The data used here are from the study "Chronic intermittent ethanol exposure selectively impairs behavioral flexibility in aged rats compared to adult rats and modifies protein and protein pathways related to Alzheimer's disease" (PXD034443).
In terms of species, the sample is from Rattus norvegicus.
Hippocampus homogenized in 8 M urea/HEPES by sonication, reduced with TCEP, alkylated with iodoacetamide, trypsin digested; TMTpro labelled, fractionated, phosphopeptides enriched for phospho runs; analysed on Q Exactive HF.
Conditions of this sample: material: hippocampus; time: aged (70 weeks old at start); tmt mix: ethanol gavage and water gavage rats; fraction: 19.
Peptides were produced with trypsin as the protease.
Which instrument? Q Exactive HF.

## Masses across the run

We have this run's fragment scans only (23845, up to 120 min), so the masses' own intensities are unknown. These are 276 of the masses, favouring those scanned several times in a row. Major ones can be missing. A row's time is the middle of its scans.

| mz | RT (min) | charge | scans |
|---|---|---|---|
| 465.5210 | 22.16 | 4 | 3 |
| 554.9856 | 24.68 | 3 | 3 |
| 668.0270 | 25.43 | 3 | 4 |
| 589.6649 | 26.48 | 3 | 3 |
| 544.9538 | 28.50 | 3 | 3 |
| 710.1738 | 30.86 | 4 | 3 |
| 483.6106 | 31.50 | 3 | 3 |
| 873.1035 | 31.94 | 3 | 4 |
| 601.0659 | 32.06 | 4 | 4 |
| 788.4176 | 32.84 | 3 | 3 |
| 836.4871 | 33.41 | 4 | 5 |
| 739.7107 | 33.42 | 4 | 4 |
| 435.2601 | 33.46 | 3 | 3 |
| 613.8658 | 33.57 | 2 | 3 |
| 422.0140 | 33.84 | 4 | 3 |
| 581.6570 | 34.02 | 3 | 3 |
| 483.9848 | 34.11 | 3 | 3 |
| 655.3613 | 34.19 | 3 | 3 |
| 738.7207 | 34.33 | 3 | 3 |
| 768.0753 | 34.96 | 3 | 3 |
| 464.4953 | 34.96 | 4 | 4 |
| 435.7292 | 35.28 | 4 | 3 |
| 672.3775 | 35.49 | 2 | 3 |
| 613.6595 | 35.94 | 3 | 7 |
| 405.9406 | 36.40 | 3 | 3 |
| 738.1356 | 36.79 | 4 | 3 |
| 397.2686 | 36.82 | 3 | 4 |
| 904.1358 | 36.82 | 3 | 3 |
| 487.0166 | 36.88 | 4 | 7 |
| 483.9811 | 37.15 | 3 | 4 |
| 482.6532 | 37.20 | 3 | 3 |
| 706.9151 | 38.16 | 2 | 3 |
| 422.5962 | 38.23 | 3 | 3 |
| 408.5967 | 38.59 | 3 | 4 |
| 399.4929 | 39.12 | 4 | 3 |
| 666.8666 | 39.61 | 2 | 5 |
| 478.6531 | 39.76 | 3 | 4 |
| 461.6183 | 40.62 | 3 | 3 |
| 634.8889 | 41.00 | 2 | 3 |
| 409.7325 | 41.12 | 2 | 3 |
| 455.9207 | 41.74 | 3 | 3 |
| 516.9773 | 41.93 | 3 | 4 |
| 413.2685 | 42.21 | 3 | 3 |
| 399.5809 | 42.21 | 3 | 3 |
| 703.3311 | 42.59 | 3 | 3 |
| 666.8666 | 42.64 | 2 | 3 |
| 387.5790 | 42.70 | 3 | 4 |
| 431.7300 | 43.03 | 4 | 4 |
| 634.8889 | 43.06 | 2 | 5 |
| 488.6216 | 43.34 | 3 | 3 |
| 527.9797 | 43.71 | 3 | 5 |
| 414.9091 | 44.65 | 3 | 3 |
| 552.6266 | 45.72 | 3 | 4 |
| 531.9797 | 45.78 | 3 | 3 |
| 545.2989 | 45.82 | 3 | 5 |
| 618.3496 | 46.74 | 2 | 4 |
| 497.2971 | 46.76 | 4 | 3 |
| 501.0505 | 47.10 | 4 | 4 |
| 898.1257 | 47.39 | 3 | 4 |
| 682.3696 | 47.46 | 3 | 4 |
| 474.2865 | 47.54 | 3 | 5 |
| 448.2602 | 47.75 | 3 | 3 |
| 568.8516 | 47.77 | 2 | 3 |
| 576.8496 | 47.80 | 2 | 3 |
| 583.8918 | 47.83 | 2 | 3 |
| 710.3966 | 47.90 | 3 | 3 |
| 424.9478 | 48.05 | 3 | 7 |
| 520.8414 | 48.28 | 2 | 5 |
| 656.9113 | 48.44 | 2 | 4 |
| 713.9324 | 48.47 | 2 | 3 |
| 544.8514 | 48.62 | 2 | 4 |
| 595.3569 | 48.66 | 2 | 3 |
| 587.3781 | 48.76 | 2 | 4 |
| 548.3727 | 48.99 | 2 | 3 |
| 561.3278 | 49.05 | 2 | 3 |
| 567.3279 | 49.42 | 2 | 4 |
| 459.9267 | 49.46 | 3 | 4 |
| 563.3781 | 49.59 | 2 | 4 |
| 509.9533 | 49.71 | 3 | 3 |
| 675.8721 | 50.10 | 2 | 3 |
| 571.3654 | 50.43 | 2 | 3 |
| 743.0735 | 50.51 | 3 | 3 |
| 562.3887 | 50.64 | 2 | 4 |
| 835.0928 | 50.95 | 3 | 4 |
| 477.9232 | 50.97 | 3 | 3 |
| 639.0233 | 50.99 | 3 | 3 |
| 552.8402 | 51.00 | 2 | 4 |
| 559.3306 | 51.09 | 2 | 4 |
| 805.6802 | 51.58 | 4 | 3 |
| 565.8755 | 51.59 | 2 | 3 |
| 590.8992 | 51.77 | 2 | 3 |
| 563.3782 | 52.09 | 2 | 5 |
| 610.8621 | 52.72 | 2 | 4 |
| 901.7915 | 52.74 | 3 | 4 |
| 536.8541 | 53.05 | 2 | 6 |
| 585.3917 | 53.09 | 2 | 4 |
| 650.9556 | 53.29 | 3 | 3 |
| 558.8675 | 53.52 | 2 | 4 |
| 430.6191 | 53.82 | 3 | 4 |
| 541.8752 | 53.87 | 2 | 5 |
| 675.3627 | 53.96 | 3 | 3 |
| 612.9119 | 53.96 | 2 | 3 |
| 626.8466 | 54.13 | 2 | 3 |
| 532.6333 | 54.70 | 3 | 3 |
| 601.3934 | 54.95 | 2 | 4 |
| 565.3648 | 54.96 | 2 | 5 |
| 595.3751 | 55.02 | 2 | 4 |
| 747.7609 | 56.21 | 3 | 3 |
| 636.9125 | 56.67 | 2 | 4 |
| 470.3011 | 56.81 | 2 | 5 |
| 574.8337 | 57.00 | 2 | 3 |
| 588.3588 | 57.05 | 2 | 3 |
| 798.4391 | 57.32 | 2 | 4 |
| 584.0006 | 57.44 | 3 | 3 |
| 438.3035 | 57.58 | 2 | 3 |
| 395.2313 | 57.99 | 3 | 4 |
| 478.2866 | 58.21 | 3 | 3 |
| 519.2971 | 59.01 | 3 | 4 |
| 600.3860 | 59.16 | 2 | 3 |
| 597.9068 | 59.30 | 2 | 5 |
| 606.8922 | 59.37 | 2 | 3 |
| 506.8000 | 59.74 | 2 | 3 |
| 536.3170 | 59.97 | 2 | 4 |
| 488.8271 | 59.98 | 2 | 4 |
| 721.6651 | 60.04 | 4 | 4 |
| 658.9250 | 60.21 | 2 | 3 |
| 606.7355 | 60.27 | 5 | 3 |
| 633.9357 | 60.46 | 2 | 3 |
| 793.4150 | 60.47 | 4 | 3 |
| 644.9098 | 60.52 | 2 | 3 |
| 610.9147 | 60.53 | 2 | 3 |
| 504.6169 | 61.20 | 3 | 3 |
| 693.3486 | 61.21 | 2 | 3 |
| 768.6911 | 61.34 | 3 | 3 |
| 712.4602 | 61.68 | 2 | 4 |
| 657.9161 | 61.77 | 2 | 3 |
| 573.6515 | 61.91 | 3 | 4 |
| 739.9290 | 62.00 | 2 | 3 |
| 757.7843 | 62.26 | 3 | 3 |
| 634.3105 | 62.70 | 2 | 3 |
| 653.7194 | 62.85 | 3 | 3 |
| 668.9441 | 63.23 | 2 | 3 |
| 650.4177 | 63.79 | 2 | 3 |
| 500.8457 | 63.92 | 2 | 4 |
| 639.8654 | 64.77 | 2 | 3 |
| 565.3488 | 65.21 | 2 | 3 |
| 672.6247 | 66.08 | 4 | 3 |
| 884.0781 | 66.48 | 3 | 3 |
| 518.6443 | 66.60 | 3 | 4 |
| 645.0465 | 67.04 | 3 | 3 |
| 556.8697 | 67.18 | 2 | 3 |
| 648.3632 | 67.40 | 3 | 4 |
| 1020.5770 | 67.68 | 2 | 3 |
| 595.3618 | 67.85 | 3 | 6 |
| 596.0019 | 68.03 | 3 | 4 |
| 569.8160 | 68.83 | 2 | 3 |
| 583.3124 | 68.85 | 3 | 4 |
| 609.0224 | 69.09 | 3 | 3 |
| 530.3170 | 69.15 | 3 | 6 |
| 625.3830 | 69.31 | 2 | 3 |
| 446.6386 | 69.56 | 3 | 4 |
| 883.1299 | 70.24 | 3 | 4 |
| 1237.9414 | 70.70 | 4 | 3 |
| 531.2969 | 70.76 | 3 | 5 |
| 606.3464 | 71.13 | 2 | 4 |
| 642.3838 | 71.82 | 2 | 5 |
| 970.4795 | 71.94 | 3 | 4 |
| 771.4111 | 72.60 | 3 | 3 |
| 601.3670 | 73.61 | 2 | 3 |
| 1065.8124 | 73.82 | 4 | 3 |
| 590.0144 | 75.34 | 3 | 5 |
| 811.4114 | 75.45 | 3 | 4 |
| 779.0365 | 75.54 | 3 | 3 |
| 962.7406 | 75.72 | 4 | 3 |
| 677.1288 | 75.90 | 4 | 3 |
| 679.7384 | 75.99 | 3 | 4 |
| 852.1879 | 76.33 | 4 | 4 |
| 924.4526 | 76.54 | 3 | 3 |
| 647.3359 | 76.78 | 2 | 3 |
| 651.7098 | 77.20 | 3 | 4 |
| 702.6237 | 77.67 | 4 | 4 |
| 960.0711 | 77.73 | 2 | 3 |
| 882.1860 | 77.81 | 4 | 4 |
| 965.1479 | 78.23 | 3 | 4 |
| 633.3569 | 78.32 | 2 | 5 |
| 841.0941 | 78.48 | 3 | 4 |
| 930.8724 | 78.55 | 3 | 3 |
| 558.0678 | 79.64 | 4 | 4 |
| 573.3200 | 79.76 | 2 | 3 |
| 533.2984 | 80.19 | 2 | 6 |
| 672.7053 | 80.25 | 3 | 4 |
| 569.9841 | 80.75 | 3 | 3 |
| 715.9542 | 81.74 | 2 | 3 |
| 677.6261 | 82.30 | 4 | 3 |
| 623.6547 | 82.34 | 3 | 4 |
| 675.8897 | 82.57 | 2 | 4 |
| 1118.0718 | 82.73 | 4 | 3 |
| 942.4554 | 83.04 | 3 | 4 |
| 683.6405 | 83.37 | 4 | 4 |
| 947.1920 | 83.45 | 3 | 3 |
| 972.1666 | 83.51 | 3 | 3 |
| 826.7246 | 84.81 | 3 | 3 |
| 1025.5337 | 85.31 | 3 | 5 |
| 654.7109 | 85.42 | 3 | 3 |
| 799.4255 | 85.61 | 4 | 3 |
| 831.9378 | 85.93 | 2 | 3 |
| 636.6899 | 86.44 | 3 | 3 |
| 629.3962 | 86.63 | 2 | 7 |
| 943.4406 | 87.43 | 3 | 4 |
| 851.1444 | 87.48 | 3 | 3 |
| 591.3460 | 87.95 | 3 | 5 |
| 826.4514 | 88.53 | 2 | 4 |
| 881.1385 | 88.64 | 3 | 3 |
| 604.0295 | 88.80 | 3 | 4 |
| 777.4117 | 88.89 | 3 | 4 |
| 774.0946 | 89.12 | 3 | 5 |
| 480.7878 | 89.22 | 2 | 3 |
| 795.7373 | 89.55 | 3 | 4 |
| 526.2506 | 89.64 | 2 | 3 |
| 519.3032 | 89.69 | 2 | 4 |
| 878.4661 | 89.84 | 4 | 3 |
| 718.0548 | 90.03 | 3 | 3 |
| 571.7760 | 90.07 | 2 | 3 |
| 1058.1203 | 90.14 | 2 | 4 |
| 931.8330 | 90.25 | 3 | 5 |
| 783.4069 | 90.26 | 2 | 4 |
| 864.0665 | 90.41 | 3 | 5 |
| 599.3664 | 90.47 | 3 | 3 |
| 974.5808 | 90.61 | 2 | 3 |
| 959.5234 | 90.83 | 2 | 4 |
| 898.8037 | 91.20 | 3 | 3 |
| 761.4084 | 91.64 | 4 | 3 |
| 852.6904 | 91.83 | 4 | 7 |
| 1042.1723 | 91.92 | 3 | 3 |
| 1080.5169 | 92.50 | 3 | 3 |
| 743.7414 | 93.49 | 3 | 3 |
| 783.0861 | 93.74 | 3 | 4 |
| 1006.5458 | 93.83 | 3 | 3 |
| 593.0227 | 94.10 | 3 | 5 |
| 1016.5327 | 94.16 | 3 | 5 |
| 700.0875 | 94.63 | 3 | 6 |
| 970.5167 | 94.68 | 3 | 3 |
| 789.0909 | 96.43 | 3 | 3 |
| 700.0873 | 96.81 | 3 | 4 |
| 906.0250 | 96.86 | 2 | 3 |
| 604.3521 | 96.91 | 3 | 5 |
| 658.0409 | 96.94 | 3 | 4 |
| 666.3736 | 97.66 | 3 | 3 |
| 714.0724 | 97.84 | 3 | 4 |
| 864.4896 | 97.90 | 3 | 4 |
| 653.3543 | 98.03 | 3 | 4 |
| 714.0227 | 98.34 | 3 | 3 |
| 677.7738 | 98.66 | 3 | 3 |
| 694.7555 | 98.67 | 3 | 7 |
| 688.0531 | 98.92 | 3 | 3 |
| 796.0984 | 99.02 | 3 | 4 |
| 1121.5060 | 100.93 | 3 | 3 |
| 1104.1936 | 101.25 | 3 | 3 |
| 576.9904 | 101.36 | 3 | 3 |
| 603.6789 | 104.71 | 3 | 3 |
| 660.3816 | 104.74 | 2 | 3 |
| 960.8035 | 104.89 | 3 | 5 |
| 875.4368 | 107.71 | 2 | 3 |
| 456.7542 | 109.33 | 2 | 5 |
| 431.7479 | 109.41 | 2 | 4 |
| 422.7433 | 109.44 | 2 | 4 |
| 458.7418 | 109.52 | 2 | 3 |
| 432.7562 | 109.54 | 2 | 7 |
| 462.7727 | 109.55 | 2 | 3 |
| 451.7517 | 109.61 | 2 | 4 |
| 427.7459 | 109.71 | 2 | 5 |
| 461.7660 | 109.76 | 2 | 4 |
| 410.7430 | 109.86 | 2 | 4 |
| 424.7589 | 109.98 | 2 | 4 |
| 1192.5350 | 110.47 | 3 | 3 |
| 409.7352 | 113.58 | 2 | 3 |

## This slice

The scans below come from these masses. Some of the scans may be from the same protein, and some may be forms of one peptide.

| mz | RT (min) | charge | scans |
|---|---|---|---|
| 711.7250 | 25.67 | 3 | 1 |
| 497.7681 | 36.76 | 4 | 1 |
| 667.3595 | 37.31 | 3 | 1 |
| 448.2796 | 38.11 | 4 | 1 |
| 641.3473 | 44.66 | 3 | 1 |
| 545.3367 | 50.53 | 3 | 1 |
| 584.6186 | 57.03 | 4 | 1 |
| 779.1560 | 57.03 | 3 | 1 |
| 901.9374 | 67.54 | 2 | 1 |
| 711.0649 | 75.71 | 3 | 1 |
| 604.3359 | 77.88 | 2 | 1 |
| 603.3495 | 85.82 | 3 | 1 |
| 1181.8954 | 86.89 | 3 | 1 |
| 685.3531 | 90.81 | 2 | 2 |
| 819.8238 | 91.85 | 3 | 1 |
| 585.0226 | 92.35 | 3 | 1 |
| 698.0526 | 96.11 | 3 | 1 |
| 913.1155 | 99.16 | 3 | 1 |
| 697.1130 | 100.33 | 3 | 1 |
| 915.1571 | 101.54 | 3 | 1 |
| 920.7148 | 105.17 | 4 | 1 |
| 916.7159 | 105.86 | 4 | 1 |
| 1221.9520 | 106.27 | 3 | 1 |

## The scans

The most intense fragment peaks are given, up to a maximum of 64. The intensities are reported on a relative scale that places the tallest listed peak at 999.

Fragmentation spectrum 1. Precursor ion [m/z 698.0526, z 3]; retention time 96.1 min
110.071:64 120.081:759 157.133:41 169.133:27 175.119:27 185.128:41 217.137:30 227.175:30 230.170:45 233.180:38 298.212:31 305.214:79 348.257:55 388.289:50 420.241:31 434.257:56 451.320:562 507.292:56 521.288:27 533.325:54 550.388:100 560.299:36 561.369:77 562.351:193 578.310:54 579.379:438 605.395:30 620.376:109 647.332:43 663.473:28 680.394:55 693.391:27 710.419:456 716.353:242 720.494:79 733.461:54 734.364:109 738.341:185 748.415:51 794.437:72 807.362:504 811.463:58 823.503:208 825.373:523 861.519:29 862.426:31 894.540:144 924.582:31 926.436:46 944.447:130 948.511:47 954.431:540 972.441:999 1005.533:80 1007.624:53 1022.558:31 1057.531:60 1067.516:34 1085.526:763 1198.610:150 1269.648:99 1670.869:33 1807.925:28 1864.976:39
Sequence: (tmtpro)-ESGC(cam)SFLLALMQK(tmtpro) [high, 99%]
Ions assigned: imm F 120.081, internal LA-CO 157.133, internal LA 185.128, internal LL 227.175, internal LLA 298.212, cleaved tag 305.214, b1 434.257, y1 451.320, b2 521.288, b3-H2O 560.299, y2-H2O 561.369, y2-NH3 562.351, b3 578.310, y2 579.379, y3-NH3 693.391, y3 710.419, b4 738.341, b5-H2O 807.362, y4 823.503, b5 825.373, y5 894.540, a6 944.447, b6-H2O 954.431, b6 972.441, y6 1007.624, a7 1057.531, b7-H2O 1067.516, b7 1085.526, b8 1198.610, b9 1269.648

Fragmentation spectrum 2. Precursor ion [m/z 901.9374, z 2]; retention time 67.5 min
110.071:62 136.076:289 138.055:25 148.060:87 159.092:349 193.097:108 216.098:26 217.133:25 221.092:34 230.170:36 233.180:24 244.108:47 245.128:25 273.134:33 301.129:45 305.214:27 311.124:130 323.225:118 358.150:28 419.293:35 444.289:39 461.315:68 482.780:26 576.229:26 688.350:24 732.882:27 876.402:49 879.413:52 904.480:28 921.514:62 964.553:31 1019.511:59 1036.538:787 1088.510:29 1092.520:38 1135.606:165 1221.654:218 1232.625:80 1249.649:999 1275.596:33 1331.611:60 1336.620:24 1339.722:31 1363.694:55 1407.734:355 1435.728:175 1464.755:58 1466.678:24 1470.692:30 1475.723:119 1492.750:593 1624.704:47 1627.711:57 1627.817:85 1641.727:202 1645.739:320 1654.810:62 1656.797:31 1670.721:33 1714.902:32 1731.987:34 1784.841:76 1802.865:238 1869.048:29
Sequence: (tmtpro)-RPFSEDVNWGYE [high, 99%]
Ions assigned: imm Y 136.076, y1 148.060, imm W 159.092, internal GY-CO 193.097, internal PF-CO 217.133, internal GY 221.092, internal WG 244.108, internal PF 245.128, internal NW-CO 273.134, internal NW 301.129, cleaved tag 305.214, y2 311.124, internal NWG 358.150, b1 461.315, internal PFSED 576.229, b5-NH3 904.480, b5 921.514, b6-NH3 1019.511, b6 1036.538, b7 1135.606, a8 1221.654, b8-NH3 1232.625, b8 1249.649, a9 1407.734, b9 1435.728, a10 1464.755, b10-NH3 1475.723, b10 1492.750, precursor 1802.865

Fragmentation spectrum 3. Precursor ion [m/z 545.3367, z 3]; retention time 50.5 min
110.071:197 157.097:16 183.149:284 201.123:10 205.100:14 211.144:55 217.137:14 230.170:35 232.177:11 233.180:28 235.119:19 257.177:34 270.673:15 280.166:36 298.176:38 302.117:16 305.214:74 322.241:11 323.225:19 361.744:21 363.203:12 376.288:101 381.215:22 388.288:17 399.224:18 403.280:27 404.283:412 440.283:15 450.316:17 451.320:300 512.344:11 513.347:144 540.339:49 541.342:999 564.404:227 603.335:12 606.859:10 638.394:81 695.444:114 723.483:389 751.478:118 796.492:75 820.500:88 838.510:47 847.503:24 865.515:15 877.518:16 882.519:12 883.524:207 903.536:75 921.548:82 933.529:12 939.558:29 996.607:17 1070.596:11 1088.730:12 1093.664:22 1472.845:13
Sequence: (tmtpro)-VHPISTMIK(tmtpro) [high, 99%]
Ions assigned: imm H 110.071, internal PI-CO 183.149, internal IS 201.123, internal PI 211.144, internal HP 235.119, internal PIS-H2O 280.166, internal PIS 298.176, cleaved tag 305.214, a1 376.288, internal PIST 399.224, b1 404.283, y1 451.320, a2 513.347, b2 541.342, y2 564.404, y8-H2O^2 606.859, b3 638.394, y3 695.444, a4 723.483, b4 751.478, y4 796.492, b5-H2O 820.500, b5 838.510, y5-H2O 865.515, y5 883.524, b6-H2O 921.548, b6 939.558, y6 996.607, b7 1070.596, y7 1093.664

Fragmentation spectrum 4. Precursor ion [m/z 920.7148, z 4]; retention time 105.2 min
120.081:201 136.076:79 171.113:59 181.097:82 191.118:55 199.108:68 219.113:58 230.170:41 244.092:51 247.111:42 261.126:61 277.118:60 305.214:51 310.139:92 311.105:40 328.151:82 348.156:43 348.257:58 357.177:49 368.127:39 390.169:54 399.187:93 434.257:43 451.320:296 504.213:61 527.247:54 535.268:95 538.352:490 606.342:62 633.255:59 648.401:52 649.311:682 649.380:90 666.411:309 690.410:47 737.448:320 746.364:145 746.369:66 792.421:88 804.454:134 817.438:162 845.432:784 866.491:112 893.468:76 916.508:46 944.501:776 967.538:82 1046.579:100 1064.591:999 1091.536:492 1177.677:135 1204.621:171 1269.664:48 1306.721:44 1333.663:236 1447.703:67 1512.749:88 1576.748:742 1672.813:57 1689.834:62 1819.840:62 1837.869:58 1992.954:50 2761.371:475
Sequence: (tmtpro)-DDNPVVM(ox)LENELM(ox)YGVAFELPTEAQSK(tmtpro) [high, 99%]
Ions assigned: imm F 120.081, imm Y 136.076, internal VA 171.113, internal PT-H2O 181.097, internal AF-CO 191.118, internal PT 199.108, internal AF 219.113, internal EN 244.092, internal VM(ox) 247.111, internal M(ox)L 261.126, internal FE 277.118, cleaved tag 305.214, internal PTE-H2O 310.139, internal M(ox)Y 311.105, internal PTE 328.151, internal AFE 348.156, internal LEN 357.177, internal M(ox)YG 368.127, internal M(ox)LE 390.169, internal PTEA 399.187, y1 451.320, internal M(ox)LEN 504.213, internal PTEAQ 527.247, b2 535.268, y2 538.352, y3-H2O 648.401, b3 649.311, y3-NH3 649.380, y3 666.411, y4 737.448, b4 746.364, a5 817.438, b5 845.432, y5 866.491, a6 916.508, b6 944.501, y6 967.538, y7-H2O 1046.579, y7 1064.591, b7 1091.536, y8 1177.677, b8 1204.621, b9-CH4SO 1269.664, y9 1306.721, b9 1333.663, b10 1447.703, b11-CH4SO 1512.749, b11 1576.748, b12-NH3 1672.813, b12 1689.834, b13-NH3 1819.840, b15-CH4SO 1992.954

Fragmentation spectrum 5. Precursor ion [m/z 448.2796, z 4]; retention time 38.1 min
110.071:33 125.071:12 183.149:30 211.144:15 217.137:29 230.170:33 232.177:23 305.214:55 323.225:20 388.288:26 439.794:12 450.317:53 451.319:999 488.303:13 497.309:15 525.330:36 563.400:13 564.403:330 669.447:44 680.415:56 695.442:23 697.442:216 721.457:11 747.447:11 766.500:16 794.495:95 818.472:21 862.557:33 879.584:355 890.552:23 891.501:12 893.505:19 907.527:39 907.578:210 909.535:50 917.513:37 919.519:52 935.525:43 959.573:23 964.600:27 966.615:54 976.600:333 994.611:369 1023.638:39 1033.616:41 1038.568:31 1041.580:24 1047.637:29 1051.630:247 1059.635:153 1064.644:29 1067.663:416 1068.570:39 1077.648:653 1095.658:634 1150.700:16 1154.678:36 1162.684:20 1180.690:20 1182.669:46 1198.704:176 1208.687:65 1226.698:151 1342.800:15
Relative to scan 3, the neutral mass is about 156.10 Da heavier. Recurring here: scan 3's y1, y2 and y3. Moved by the same mass: that scan's b2 to 697.442 (b3 here), b3 to 794.495 (b4 here), b4 to 907.578 (b5 here), b5 to 994.611 (b6 here), b6 to 1095.658 (b7 here).
Sequence: (tmtpro)-RVHPISTMIK(tmtpro) [high, 99%]
Ions assigned: imm H 110.071, internal PI-CO 183.149, internal PI 211.144, cleaved tag 305.214, y1 451.319, y2 564.403, a3 669.447, b3-NH3 680.415, y3 695.442, b3 697.442, a4 766.500, b4 794.495, a5 879.584, b5-NH3 890.552, b5 907.578, a6 966.615, b6-H2O 976.600, b6 994.611, a7 1067.663, b7-H2O 1077.648, b7 1095.658, a8 1198.704, b8-H2O 1208.687, b8 1226.698

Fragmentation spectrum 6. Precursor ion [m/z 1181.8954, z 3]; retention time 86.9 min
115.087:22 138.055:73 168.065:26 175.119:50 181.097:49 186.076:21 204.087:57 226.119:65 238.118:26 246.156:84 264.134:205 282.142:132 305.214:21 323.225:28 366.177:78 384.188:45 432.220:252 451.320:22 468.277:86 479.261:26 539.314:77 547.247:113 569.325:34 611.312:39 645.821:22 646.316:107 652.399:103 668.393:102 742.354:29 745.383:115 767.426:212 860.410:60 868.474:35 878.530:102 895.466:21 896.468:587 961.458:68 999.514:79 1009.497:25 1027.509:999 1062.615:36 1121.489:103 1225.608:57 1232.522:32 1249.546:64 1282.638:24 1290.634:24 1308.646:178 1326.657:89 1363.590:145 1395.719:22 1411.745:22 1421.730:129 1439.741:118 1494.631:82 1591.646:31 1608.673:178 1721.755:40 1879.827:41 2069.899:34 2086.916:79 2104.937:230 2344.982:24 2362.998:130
Sequence: (tmtpro)-YALDEMPTTLPQGTINMNQC(cam)TDVVDGEAR [high, 99%]
Ions assigned: y1 175.119, internal PQ 226.119, y2 246.156, cleaved tag 305.214, internal PQGT 384.188, y4 432.220, b1 468.277, b2 539.314, y5 547.247, internal PQGTIN 611.312, y6 646.316, b3 652.399, y7 745.383, b4 767.426, y8 860.410, a5 868.474, b5 896.468, y9 961.458, a6 999.514, b6-H2O 1009.497, b6 1027.509, y10 1121.489, b8 1225.608, y11-NH3 1232.522, y11 1249.546, b9-H2O 1308.646, b9 1326.657, y12 1363.590, a10 1411.745, b10-H2O 1421.730, b10 1439.741, y13 1494.631, y14-NH3 1591.646, y14 1608.673, y15 1721.755, y17 1879.827, y19-H2O 2086.916, y19 2104.937

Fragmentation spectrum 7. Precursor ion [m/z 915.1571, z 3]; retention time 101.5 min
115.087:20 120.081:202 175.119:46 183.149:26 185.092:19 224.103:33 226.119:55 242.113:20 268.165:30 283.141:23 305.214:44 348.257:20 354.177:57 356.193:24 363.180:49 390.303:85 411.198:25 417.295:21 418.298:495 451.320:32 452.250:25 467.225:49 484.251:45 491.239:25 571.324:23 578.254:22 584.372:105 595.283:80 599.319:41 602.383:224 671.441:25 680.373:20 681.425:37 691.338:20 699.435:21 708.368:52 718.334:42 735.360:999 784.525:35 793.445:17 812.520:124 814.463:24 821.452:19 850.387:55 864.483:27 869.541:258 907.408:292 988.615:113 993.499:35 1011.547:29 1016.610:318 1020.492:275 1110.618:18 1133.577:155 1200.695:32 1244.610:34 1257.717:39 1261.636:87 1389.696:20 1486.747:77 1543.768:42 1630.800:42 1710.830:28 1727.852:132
Sequence: (tmtpro)-IPSPIGFPSGPQQLLGDPFQGMR [high, 99%]
Ions assigned: imm F 120.081, y1 175.119, internal PS 185.092, internal PSG-H2O 224.103, internal PQ 226.119, internal PSG 242.113, internal PIG 268.165, internal GPQ 283.141, cleaved tag 305.214, internal PQQ 354.177, y3 363.180, a1 390.303, internal GPQQ 411.198, b1 418.298, internal PSPIG 452.250, internal PSGPQ 467.225, y4 491.239, b3-H2O 584.372, internal PSGPQQ 595.283, internal PSPIGF 599.319, b3 602.383, a4 671.441, b4-H2O 681.425, b4 699.435, y6-NH3 718.334, y6 735.360, a5 784.525, b5 812.520, y7 850.387, b6 869.541, y8 907.408, a7 988.615, b7 1016.610, y9 1020.492, y10 1133.577, b9 1200.695, y11-NH3 1244.610, b10 1257.717, y11 1261.636, y12 1389.696, y13 1486.747, y14 1543.768, y15 1630.800, y16-NH3 1710.830, y16 1727.852

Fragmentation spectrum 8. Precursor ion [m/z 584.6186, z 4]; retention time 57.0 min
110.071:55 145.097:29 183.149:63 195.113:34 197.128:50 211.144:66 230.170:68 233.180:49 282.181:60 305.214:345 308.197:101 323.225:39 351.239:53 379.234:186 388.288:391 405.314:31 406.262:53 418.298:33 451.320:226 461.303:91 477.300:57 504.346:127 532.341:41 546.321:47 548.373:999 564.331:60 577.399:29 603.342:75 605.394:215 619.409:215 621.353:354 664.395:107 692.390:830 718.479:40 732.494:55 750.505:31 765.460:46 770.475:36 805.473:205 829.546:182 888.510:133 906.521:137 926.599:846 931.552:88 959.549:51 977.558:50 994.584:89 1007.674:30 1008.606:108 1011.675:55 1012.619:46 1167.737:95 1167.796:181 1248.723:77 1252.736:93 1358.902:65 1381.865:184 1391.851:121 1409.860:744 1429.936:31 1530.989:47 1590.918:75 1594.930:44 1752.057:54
Sequence: (tmtpro)-TASGALTAK(tmtpro)PPLAPK(tmtpro) [high, 99%]
Ions assigned: internal PL-CO 183.149, internal PP 195.113, internal PL 211.144, internal PLA 282.181, cleaved tag 305.214, internal PPL 308.197, internal PPLA 379.234, b1 406.262, y1 451.320, b2 477.300, internal AK(tmtpro) 504.346, b3-H2O 546.321, y2 548.373, b3 564.331, b4-H2O 603.342, internal TAK(tmtpro) 605.394, y3 619.409, b4 621.353, a5 664.395, b5 692.390, internal LTAK(tmtpro) 718.479, y4 732.494, b6 805.473, y5 829.546, b7-H2O 888.510, b7 906.521, y6 926.599, b8-H2O 959.549, b8 977.558, y7 1358.902, a9 1381.865, b9-H2O 1391.851, b9 1409.860, y8 1429.936, y9 1530.989

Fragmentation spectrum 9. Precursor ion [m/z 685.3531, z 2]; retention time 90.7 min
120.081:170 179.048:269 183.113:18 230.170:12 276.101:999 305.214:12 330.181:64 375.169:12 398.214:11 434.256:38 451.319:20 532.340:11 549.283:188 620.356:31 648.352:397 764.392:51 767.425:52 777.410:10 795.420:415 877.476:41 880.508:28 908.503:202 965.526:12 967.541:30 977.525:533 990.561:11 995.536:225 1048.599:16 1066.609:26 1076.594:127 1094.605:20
Sequence: (tmtpro)-EDVFLSVPC(cam) [high, 99%]
Ions assigned: imm F 120.081, y1 179.048, y2 276.101, cleaved tag 305.214, y3 375.169, b1 434.256, b2 549.283, a3 620.356, b3 648.352, a4 767.425, b4-H2O 777.410, b4 795.420, a5 880.508, b5 908.503, a6 967.541, b6-H2O 977.525, b6 995.536, a7 1066.609, b7-H2O 1076.594, b7 1094.605

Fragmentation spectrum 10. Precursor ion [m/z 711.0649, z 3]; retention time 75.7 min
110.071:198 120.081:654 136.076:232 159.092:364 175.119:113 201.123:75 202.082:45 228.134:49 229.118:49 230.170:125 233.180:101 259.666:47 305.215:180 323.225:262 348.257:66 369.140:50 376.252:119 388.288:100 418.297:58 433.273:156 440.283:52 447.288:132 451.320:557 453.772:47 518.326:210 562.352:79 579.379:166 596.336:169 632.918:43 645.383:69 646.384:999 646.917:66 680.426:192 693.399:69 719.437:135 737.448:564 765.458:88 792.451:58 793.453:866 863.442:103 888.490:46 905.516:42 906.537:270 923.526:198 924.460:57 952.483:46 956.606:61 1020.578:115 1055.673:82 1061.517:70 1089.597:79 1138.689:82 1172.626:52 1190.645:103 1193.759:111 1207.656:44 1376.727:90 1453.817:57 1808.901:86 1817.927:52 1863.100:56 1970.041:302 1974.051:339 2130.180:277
Sequence: (tmtpro)-AAAQFLNSTWGTQK(tmtpro) [high, 99%]
Ions assigned: imm F 120.081, imm W 159.092, internal NS 202.082, internal LN 228.134, cleaved tag 305.215, a1 348.257, b1 376.252, b2 447.288, y1 451.320, b3 518.326, y2-NH3 562.352, y2 579.379, b4 646.384, y3 680.426, y4-H2O 719.437, y4 737.448, a5 765.458, b5 793.453, y5-H2O 905.516, b6 906.537, y5 923.526, b7 1020.578, b8-H2O 1089.597, b9-H2O 1190.645, b10-H2O 1376.727

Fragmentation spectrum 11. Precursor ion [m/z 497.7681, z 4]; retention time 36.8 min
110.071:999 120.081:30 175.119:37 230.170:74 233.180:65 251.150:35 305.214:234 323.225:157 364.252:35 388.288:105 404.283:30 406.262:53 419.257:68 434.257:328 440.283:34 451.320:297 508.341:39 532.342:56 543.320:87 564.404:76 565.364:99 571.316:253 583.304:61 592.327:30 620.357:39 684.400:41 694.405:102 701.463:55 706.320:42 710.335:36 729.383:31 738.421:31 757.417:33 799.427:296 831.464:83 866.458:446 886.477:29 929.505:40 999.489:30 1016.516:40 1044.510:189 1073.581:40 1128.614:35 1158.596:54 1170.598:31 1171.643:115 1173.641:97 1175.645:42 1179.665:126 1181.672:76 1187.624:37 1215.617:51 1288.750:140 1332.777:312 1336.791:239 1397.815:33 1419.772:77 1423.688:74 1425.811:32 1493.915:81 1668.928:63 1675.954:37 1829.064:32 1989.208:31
Sequence: (tmtpro)-EHLDMNLHENK(tmtpro) [high, 99%]
Ions assigned: imm H 110.071, internal HL 251.150, cleaved tag 305.214, a1 406.262, b1 434.257, y1 451.320, a2 543.320, y2 565.364, b2 571.316, b3 684.400, y3 694.405, b4 799.427, y4 831.464, a6 1016.516, b6 1044.510, b9 1423.688

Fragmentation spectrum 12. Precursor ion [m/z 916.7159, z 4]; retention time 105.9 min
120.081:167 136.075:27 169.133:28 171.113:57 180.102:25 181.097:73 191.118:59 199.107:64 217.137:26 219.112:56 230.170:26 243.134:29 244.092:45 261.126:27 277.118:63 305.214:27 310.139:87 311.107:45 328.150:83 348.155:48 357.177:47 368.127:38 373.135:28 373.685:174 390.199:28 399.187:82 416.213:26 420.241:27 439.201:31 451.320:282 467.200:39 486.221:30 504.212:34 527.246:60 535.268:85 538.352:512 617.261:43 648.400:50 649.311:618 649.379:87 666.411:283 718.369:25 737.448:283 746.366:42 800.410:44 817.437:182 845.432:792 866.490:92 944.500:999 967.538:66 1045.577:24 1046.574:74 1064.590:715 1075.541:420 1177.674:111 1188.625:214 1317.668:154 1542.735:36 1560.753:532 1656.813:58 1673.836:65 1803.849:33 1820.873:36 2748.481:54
Relative to scan 4, the neutral mass is about 16.00 Da lighter. Shared peaks include that scan's y1, y2, y3, y4, y5, y6, y7 and y8. Shifted by that mass: scan 4's b7 to 1075.541, b8 to 1188.625, b9 to 1317.668, b11 to 1560.753, b12 to 1673.836.
Sequence: (tmtpro)-DDNPVVMLENELM(ox)YGVAFELPTEAQSK(tmtpro) [high, 99%]
Ions assigned: imm F 120.081, imm Y 136.075, internal VA 171.113, internal PT-H2O 181.097, internal AF-CO 191.118, internal PT 199.107, internal AF 219.112, internal LE 243.134, internal EN 244.092, internal LM(ox) 261.126, internal FE 277.118, cleaved tag 305.214, internal PTE-H2O 310.139, internal M(ox)Y 311.107, internal PTE 328.150, internal AFE 348.155, internal LEN 357.177, internal M(ox)YG 368.127, internal ENE 373.135, internal FEL 390.199, internal PTEA 399.187, b1 420.241, y1 451.320, internal LENE 486.221, internal NELM(ox) 504.212, internal PTEAQ 527.246, b2 535.268, y2 538.352, y3-H2O 648.400, b3 649.311, y3-NH3 649.379, y3 666.411, a4 718.369, y4 737.448, b4 746.366, a5 817.437, b5 845.432, y5 866.490, b6 944.500, y6 967.538, y7-H2O 1046.574, y7 1064.590, b7 1075.541, y8 1177.674, b8 1188.625, b9 1317.668, b11-H2O 1542.735, b11 1560.753, b12-NH3 1656.813, b12 1673.836, b13-NH3 1803.849, b13 1820.873

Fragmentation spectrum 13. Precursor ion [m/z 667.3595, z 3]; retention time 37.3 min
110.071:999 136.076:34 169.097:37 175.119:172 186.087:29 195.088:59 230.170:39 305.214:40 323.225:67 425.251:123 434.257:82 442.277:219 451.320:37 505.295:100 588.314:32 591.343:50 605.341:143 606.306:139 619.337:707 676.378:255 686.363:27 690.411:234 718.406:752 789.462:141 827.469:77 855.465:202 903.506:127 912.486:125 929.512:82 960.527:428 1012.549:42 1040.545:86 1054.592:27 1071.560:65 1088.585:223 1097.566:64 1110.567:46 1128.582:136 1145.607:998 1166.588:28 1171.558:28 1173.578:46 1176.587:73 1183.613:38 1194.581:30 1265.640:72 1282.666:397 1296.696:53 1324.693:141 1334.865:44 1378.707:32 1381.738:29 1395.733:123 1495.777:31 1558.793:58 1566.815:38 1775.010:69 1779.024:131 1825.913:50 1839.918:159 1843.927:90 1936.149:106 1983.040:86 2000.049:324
Sequence: (tmtpro)-EANVHGQGNLAYPAVR [high, 99%]
Ions assigned: imm H 110.071, imm Y 136.076, internal PA 169.097, y1 175.119, internal AN 186.087, internal HG 195.088, cleaved tag 305.214, y4-NH3 425.251, b1 434.257, y4 442.277, b2 505.295, y5-NH3 588.314, a3 591.343, y5 605.341, b9^2 606.306, b3 619.337, y6 676.378, a4 690.411, b4 718.406, y7 789.462, a5 827.469, b5 855.465, y8 903.506, b6 912.486, y9 960.527, a7 1012.549, b7 1040.545, y10-NH3 1071.560, y10 1088.585, b8 1097.566, y11-NH3 1128.582, y11 1145.607, b9-NH3 1194.581, y12-NH3 1265.640, y12 1282.666, a10 1296.696, b10 1324.693, b11-NH3 1378.707, y13 1381.738, b11 1395.733, y14 1495.777, b12 1558.793, y15 1566.815

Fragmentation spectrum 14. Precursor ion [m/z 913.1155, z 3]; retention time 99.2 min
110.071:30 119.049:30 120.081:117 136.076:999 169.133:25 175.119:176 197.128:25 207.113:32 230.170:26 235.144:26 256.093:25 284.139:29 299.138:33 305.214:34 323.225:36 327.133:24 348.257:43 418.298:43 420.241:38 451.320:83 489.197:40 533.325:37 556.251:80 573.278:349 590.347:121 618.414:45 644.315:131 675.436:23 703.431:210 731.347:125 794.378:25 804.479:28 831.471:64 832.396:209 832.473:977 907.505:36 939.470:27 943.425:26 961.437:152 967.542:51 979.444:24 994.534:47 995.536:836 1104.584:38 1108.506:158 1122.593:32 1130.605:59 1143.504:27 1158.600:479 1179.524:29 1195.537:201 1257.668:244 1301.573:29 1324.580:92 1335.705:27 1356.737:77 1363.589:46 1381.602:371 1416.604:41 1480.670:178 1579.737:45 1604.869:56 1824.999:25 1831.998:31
Sequence: (tmtpro)-DLGLEYYVVGESFETSAPWDR [high, 99%]
Ions assigned: imm F 120.081, imm Y 136.076, y1 175.119, internal PW 284.139, internal YY-CO 299.138, cleaved tag 305.214, internal YY 327.133, b1 420.241, b2 533.325, y4-NH3 556.251, y4 573.278, b3 590.347, y5 644.315, a4 675.436, b4 703.431, y6 731.347, a5 804.479, y7 832.396, b5 832.473, y8-H2O 943.425, y8 961.437, a6 967.542, b6 995.536, y9 1108.506, a7 1130.605, b7 1158.600, y10 1195.537, b8 1257.668, y11 1324.580, b9 1356.737, y12-H2O 1363.589, y12 1381.602, y13 1480.670, y14 1579.737

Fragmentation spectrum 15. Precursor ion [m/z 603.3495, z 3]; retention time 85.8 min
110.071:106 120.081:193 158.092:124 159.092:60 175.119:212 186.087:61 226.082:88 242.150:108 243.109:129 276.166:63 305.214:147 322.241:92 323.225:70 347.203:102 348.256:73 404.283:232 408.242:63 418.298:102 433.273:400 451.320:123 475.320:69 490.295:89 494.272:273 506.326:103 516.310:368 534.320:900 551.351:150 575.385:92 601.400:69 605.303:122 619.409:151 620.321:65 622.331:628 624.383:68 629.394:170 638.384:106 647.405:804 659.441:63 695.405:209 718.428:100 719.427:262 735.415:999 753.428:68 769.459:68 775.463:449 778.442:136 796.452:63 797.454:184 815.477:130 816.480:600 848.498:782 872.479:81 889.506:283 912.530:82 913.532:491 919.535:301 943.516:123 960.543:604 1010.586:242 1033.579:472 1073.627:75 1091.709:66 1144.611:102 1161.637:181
Sequence: (tmtpro)-QTLQNALIQFATR [high, 99%]
Ions assigned: imm F 120.081, y1-NH3 158.092, y1 175.119, internal NA 186.087, internal LQ 242.150, internal QN 243.109, y2 276.166, cleaved tag 305.214, y3 347.203, b1 433.273, y4 494.272, a2 506.326, b2-H2O 516.310, b2 534.320, y5-NH3 605.303, a3 619.409, y5 622.331, b3-H2O 629.394, b3 647.405, y6 735.415, b4 775.463, y7 848.498, b5-NH3 872.479, b5 889.506, y8 919.535, b6-NH3 943.516, b6 960.543, y9 1033.579, b7 1073.627, y10-NH3 1144.611, y10 1161.637

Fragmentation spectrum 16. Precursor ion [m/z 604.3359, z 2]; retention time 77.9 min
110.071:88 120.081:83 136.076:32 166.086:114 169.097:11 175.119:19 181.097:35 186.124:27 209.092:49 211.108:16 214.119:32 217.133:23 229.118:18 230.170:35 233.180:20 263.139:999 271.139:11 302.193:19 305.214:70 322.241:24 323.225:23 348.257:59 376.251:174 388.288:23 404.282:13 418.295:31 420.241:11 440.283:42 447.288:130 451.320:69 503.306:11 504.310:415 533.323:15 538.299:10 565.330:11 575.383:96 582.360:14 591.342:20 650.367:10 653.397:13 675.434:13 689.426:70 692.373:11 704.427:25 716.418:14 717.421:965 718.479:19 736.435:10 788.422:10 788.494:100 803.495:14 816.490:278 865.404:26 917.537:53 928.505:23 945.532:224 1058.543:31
Sequence: (tmtpro)-AAGVNVEPF [high, 99%]
Ions assigned: imm F 120.081, y1 166.086, internal VN-CO 186.124, internal VE-H2O 211.108, internal VN 214.119, internal VE 229.118, y2 263.139, internal GVN 271.139, cleaved tag 305.214, a1 348.257, b1 376.251, b2 447.288, b3 504.310, a5 689.426, b5 717.421, a6 788.494, b6 816.490, a7 917.537, b7-NH3 928.505, b7 945.532

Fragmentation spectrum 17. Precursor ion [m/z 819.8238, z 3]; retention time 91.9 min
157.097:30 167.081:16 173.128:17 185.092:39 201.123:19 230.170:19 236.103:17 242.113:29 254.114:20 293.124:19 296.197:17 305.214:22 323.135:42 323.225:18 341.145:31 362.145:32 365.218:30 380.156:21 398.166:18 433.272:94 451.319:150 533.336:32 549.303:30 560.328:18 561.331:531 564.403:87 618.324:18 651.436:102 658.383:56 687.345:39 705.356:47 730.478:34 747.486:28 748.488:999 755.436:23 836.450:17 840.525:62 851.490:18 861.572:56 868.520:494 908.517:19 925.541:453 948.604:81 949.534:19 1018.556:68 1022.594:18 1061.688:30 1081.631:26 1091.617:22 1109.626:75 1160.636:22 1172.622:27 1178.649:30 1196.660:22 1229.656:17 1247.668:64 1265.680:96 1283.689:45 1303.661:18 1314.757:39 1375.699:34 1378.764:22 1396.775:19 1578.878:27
Sequence: (tmtpro)-QQPPLGPSSSLLSLPSLK(tmtpro) [high, 99%]
Ions assigned: internal PS-CO 157.097, internal PS-H2O 167.081, internal SL-CO 173.128, internal PS 185.092, internal SL 201.123, internal GPS 242.113, cleaved tag 305.214, internal PPLG 365.218, b1 433.272, y1 451.319, a2 533.336, internal PPLGPS 549.303, b2 561.331, y2 564.403, y3 651.436, b3 658.383, y4-H2O 730.478, y4 748.488, b4 755.436, a5 840.525, b5-NH3 851.490, y5 861.572, b5 868.520, b6-NH3 908.517, b6 925.541, y6 948.604, b7 1022.594, y7 1061.688, a8 1081.631, b8-H2O 1091.617, b8 1109.626, b9-H2O 1178.649, b9 1196.660, b10-H2O 1265.680, b10 1283.689, b11-H2O 1378.764, b11 1396.775, b13-H2O 1578.878

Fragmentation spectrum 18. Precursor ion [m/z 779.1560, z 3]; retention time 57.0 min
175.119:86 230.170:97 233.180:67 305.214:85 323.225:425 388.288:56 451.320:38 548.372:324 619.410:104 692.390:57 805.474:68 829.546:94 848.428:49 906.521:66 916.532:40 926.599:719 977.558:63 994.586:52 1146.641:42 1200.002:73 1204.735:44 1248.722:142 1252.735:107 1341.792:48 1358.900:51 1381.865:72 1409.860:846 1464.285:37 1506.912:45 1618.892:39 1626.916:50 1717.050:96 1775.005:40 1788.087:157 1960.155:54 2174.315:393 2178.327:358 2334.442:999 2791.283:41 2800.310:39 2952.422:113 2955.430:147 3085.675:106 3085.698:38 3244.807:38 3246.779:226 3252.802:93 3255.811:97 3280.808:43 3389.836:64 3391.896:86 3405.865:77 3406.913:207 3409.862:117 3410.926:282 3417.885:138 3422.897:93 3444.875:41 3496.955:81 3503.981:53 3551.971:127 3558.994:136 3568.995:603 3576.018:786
The same neutral mass as scan 8, in a different charge state and at about the same time. Shared peaks include scan 8's b8, b9, y1, y2, y3, y5, y6 and y7.
Sequence: (tmtpro)-TASGALTAK(tmtpro)PPLAPK(tmtpro) [high, 99%]
Ions assigned: cleaved tag 305.214, y1 451.320, y2 548.372, y3 619.410, b5 692.390, b6 805.474, y5 829.546, b7 906.521, y6 926.599, b8 977.558, y7 1358.900, a9 1381.865, b9 1409.860, b10 1506.912, b12 1717.050, b13 1788.087

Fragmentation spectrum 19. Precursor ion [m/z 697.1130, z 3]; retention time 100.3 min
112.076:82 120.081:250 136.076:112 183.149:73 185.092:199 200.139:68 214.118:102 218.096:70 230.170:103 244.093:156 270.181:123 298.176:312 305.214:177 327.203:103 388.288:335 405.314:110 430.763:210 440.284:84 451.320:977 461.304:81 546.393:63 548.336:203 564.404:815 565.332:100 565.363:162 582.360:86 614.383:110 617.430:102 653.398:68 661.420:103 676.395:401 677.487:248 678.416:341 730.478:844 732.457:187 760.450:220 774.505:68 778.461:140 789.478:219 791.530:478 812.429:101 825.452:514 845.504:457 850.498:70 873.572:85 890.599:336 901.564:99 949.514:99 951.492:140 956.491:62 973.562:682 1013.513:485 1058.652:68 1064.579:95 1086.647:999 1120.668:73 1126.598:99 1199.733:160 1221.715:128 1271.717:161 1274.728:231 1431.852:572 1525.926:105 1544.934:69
Sequence: (ac)-AALK(tmtpro)DQLIVNLLK(tmtpro) [high, 99%]
Ions assigned: b2 185.092, internal VN 214.118, internal DQ 244.093, a3 270.181, b3 298.176, cleaved tag 305.214, internal IVN 327.203, internal LIVN 440.284, y1 451.320, y2-H2O 546.393, internal K(tmtpro)D 548.336, y2 564.404, internal ALK(tmtpro) 617.430, internal LK(tmtpro)D 661.420, internal K(tmtpro)DQ 676.395, y3 677.487, b4 730.478, internal ALK(tmtpro)D 732.457, y4-NH3 774.505, internal LK(tmtpro)DQ 789.478, y4 791.530, b5 845.504, y5-NH3 873.572, y5 890.599, b6 973.562, a7 1058.652, b7 1086.647, b8 1199.733, b11 1525.926

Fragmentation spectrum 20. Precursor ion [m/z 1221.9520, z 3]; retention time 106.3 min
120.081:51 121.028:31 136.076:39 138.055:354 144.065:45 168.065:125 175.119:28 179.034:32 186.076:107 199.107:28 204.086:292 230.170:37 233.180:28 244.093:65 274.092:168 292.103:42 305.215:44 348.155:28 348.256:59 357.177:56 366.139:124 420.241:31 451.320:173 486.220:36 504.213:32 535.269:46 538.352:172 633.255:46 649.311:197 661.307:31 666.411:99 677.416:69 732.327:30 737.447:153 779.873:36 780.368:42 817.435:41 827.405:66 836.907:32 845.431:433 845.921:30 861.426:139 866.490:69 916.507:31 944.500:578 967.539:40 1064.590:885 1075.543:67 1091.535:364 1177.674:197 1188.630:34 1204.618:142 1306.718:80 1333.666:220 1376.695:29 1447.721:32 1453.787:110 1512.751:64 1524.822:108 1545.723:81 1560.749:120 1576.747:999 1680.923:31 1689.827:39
The same neutral mass as scan 12, in a different charge state and at about the same time. A modification may sit on another residue here, which would move the fragments between the two sites. Shared peaks include scan 12's y1, y2, y3, y4, y5, y6, y7 and y8.
Sequence: (tmtpro)-DDNPVVM(ox)LENELMYGVAFELPTEAQSK(tmtpro) [high, 99%]
Ions assigned: imm F 120.081, imm Y 136.076, internal PT 199.107, internal EN 244.093, cleaved tag 305.215, internal AFE 348.155, internal LEN 357.177, b1 420.241, y1 451.320, internal LENE 486.220, internal M(ox)LEN 504.213, b2 535.269, y2 538.352, b3 649.311, y3 666.411, y4 737.447, a5 817.435, b5 845.431, y5 866.490, a6 916.507, b6 944.500, y6 967.539, y7 1064.590, b7 1091.535, y8 1177.674, b8 1204.618, y9 1306.718, b9 1333.666, y10 1453.787, b11-CH4SO 1512.751, y11 1524.822, b11 1576.747, y13 1680.923, b12 1689.827

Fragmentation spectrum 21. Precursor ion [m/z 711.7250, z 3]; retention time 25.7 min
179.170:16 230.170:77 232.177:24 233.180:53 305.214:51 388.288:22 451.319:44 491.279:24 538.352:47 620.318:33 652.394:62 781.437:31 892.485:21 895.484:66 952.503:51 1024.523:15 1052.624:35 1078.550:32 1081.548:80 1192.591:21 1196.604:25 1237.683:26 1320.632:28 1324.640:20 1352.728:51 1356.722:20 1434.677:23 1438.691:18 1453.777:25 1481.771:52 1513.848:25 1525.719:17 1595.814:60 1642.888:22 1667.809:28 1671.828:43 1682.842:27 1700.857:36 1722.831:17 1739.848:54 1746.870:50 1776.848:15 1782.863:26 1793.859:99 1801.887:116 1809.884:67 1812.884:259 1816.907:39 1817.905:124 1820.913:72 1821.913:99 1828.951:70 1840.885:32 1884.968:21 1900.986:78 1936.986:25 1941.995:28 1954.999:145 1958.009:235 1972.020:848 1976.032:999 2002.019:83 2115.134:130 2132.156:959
Sequence: (tmtpro)-GEEK(tmtpro)GENENSK(tmtpro) [fairly high, 90%]
Ions assigned: cleaved tag 305.214, y1 451.319, b2 491.279, y2 538.352, b3 620.318, y3 652.394, y4 781.437, y5 895.484, y6 1024.523, b4 1052.624, y7 1081.548, b7 1352.728, a8 1453.777, b8 1481.771, y8 1513.848, b9 1595.814, y9 1642.888, b10 1682.842

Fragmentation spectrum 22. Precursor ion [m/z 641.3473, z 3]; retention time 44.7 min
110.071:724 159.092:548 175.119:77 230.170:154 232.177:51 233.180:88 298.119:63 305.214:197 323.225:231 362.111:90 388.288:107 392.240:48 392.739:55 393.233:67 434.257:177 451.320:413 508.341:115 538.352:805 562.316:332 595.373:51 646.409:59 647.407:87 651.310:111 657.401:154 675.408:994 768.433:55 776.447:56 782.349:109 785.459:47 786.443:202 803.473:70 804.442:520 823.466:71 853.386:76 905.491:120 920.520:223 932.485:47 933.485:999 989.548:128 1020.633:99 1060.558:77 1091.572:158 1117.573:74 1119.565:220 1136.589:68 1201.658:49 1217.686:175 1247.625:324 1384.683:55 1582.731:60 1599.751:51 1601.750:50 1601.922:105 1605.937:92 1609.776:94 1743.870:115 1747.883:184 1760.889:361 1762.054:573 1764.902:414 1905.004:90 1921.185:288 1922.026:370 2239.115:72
Sequence: (tmtpro)-EQLEEWQHSK(tmtpro) [high, 99%]
Ions assigned: imm H 110.071, imm W 159.092, cleaved tag 305.214, y4-H2O^2 393.233, b1 434.257, y1 451.320, y2 538.352, b2 562.316, a3 647.407, y3-H2O 657.401, a4 776.447, y4-H2O 785.459, y4 803.473, b4 804.442, a5 905.491, b5 933.485, y5 989.548, a6 1091.572, b6 1119.565, b7 1247.625, b8 1384.683, precursor 1922.026

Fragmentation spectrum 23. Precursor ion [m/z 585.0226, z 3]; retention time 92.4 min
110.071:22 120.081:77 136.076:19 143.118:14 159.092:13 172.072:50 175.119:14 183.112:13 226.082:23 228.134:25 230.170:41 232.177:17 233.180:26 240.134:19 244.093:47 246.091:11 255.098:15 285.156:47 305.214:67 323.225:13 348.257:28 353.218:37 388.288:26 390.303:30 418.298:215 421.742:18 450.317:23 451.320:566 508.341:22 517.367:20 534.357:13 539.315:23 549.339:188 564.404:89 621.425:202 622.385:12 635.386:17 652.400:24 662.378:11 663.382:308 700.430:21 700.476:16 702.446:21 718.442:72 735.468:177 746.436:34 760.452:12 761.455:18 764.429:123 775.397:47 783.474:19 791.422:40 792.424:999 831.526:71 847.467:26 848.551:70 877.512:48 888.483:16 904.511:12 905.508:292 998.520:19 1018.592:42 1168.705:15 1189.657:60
Sequence: (tmtpro)-LMNEILNGIK(tmtpro) [high, 99%]
Ions assigned: internal NG 172.072, internal NE-H2O 226.082, internal LN 228.134, internal NE 244.093, internal MN 246.091, internal LNG 285.156, cleaved tag 305.214, a1 390.303, b1 418.298, y1 451.320, b2 549.339, y2 564.404, y3 621.425, a3 635.386, b3 663.382, y4-NH3 718.442, y4 735.468, a4 764.429, b4-NH3 775.397, b4 792.424, y5-NH3 831.526, y5 848.551, a5 877.512, b5-NH3 888.483, b5 905.508, b6 1018.592, b8 1189.657

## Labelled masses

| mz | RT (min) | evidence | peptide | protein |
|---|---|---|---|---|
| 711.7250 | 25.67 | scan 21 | (tmtpro)-GEEK(tmtpro)GENENSK(tmtpro) | Chgb |
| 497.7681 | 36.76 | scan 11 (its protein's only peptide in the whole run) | (tmtpro)-EHLDMNLHENK(tmtpro) | Thumpd3 (rests on one peptide) |
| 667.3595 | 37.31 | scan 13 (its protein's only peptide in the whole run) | (tmtpro)-EANVHGQGNLAYPAVR | Bdnf (rests on one peptide) |
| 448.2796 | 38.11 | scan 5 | (tmtpro)-RVHPISTMIK(tmtpro) | Ldha |
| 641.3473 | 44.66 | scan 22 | (tmtpro)-EQLEEWQHSK(tmtpro) | Mprip |
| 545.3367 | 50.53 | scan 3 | (tmtpro)-VHPISTMIK(tmtpro) | Ldha |
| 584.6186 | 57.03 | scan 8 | (tmtpro)-TASGALTAK(tmtpro)PPLAPK(tmtpro) | Tbc1d10b |
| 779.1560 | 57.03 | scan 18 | (tmtpro)-TASGALTAK(tmtpro)PPLAPK(tmtpro) | Tbc1d10b |
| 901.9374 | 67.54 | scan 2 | (tmtpro)-RPFSEDVNWGYE | Chgb |
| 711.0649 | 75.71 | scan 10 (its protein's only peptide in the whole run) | (tmtpro)-AAAQFLNSTWGTQK(tmtpro) | Nol7 (rests on one peptide) |
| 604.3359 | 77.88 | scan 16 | (tmtpro)-AAGVNVEPF | Rplp1 |
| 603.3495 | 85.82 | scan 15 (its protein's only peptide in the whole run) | (tmtpro)-QTLQNALIQFATR | Snx13 (rests on one peptide) |
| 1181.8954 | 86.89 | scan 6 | (tmtpro)-YALDEMPTTLPQGTINMNQC(cam)TDVVDGEAR | Mprip |
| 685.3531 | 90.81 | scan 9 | (tmtpro)-EDVFLSVPC(cam) | Ldha |
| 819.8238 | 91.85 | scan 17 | (tmtpro)-QQPPLGPSSSLLSLPSLK(tmtpro) | Tbc1d10b |
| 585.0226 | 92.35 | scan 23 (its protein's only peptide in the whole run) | (tmtpro)-LMNEILNGIK(tmtpro) | Abcc1 (rests on one peptide) |
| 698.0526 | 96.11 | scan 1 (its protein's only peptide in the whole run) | (tmtpro)-ESGC(cam)SFLLALMQK(tmtpro) | Capn1 (rests on one peptide) |
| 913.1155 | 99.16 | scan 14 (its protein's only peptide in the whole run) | (tmtpro)-DLGLEYYVVGESFETSAPWDR | Agps (rests on one peptide) |
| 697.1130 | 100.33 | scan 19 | (ac)-AALK(tmtpro)DQLIVNLLK(tmtpro) | Ldha |
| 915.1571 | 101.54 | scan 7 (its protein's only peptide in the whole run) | (tmtpro)-IPSPIGFPSGPQQLLGDPFQGMR | Eif4enif1 (rests on one peptide) |
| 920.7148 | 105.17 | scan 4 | (tmtpro)-DDNPVVM(ox)LENELM(ox)YGVAFELPTEAQSK(tmtpro) | Pdhb |
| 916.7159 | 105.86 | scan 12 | (tmtpro)-DDNPVVMLENELM(ox)YGVAFELPTEAQSK(tmtpro) | Pdhb |
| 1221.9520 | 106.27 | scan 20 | (tmtpro)-DDNPVVM(ox)LENELMYGVAFELPTEAQSK(tmtpro) | Pdhb |

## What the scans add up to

- Scans 2 and 21: 2 peptides of Secretogranin-1 (Chgb, O35314). These scans cover residues 70-80 and 571-582 of its 675 residues.
- Scans 3, 5, 9 and 19: 4 peptides of L-lactate dehydrogenase A chain (Ldha, P04642). These scans cover residues 2-14, 269-278 and 285-293 of its 332 residues.
- Scans 6 and 22: 2 peptides of Myosin phosphatase Rho interacting protein (Mprip, A0A0G2JUR5). These scans cover residues 84-112 and 940-949 of its 2428 residues.
- Scans 8, 17 and 18: 2 peptides of TBC1 domain family, member 10b (Predicted) (Tbc1d10b, A6I9M3). These scans cover residues 143-157 and 632-649 of its 795 residues.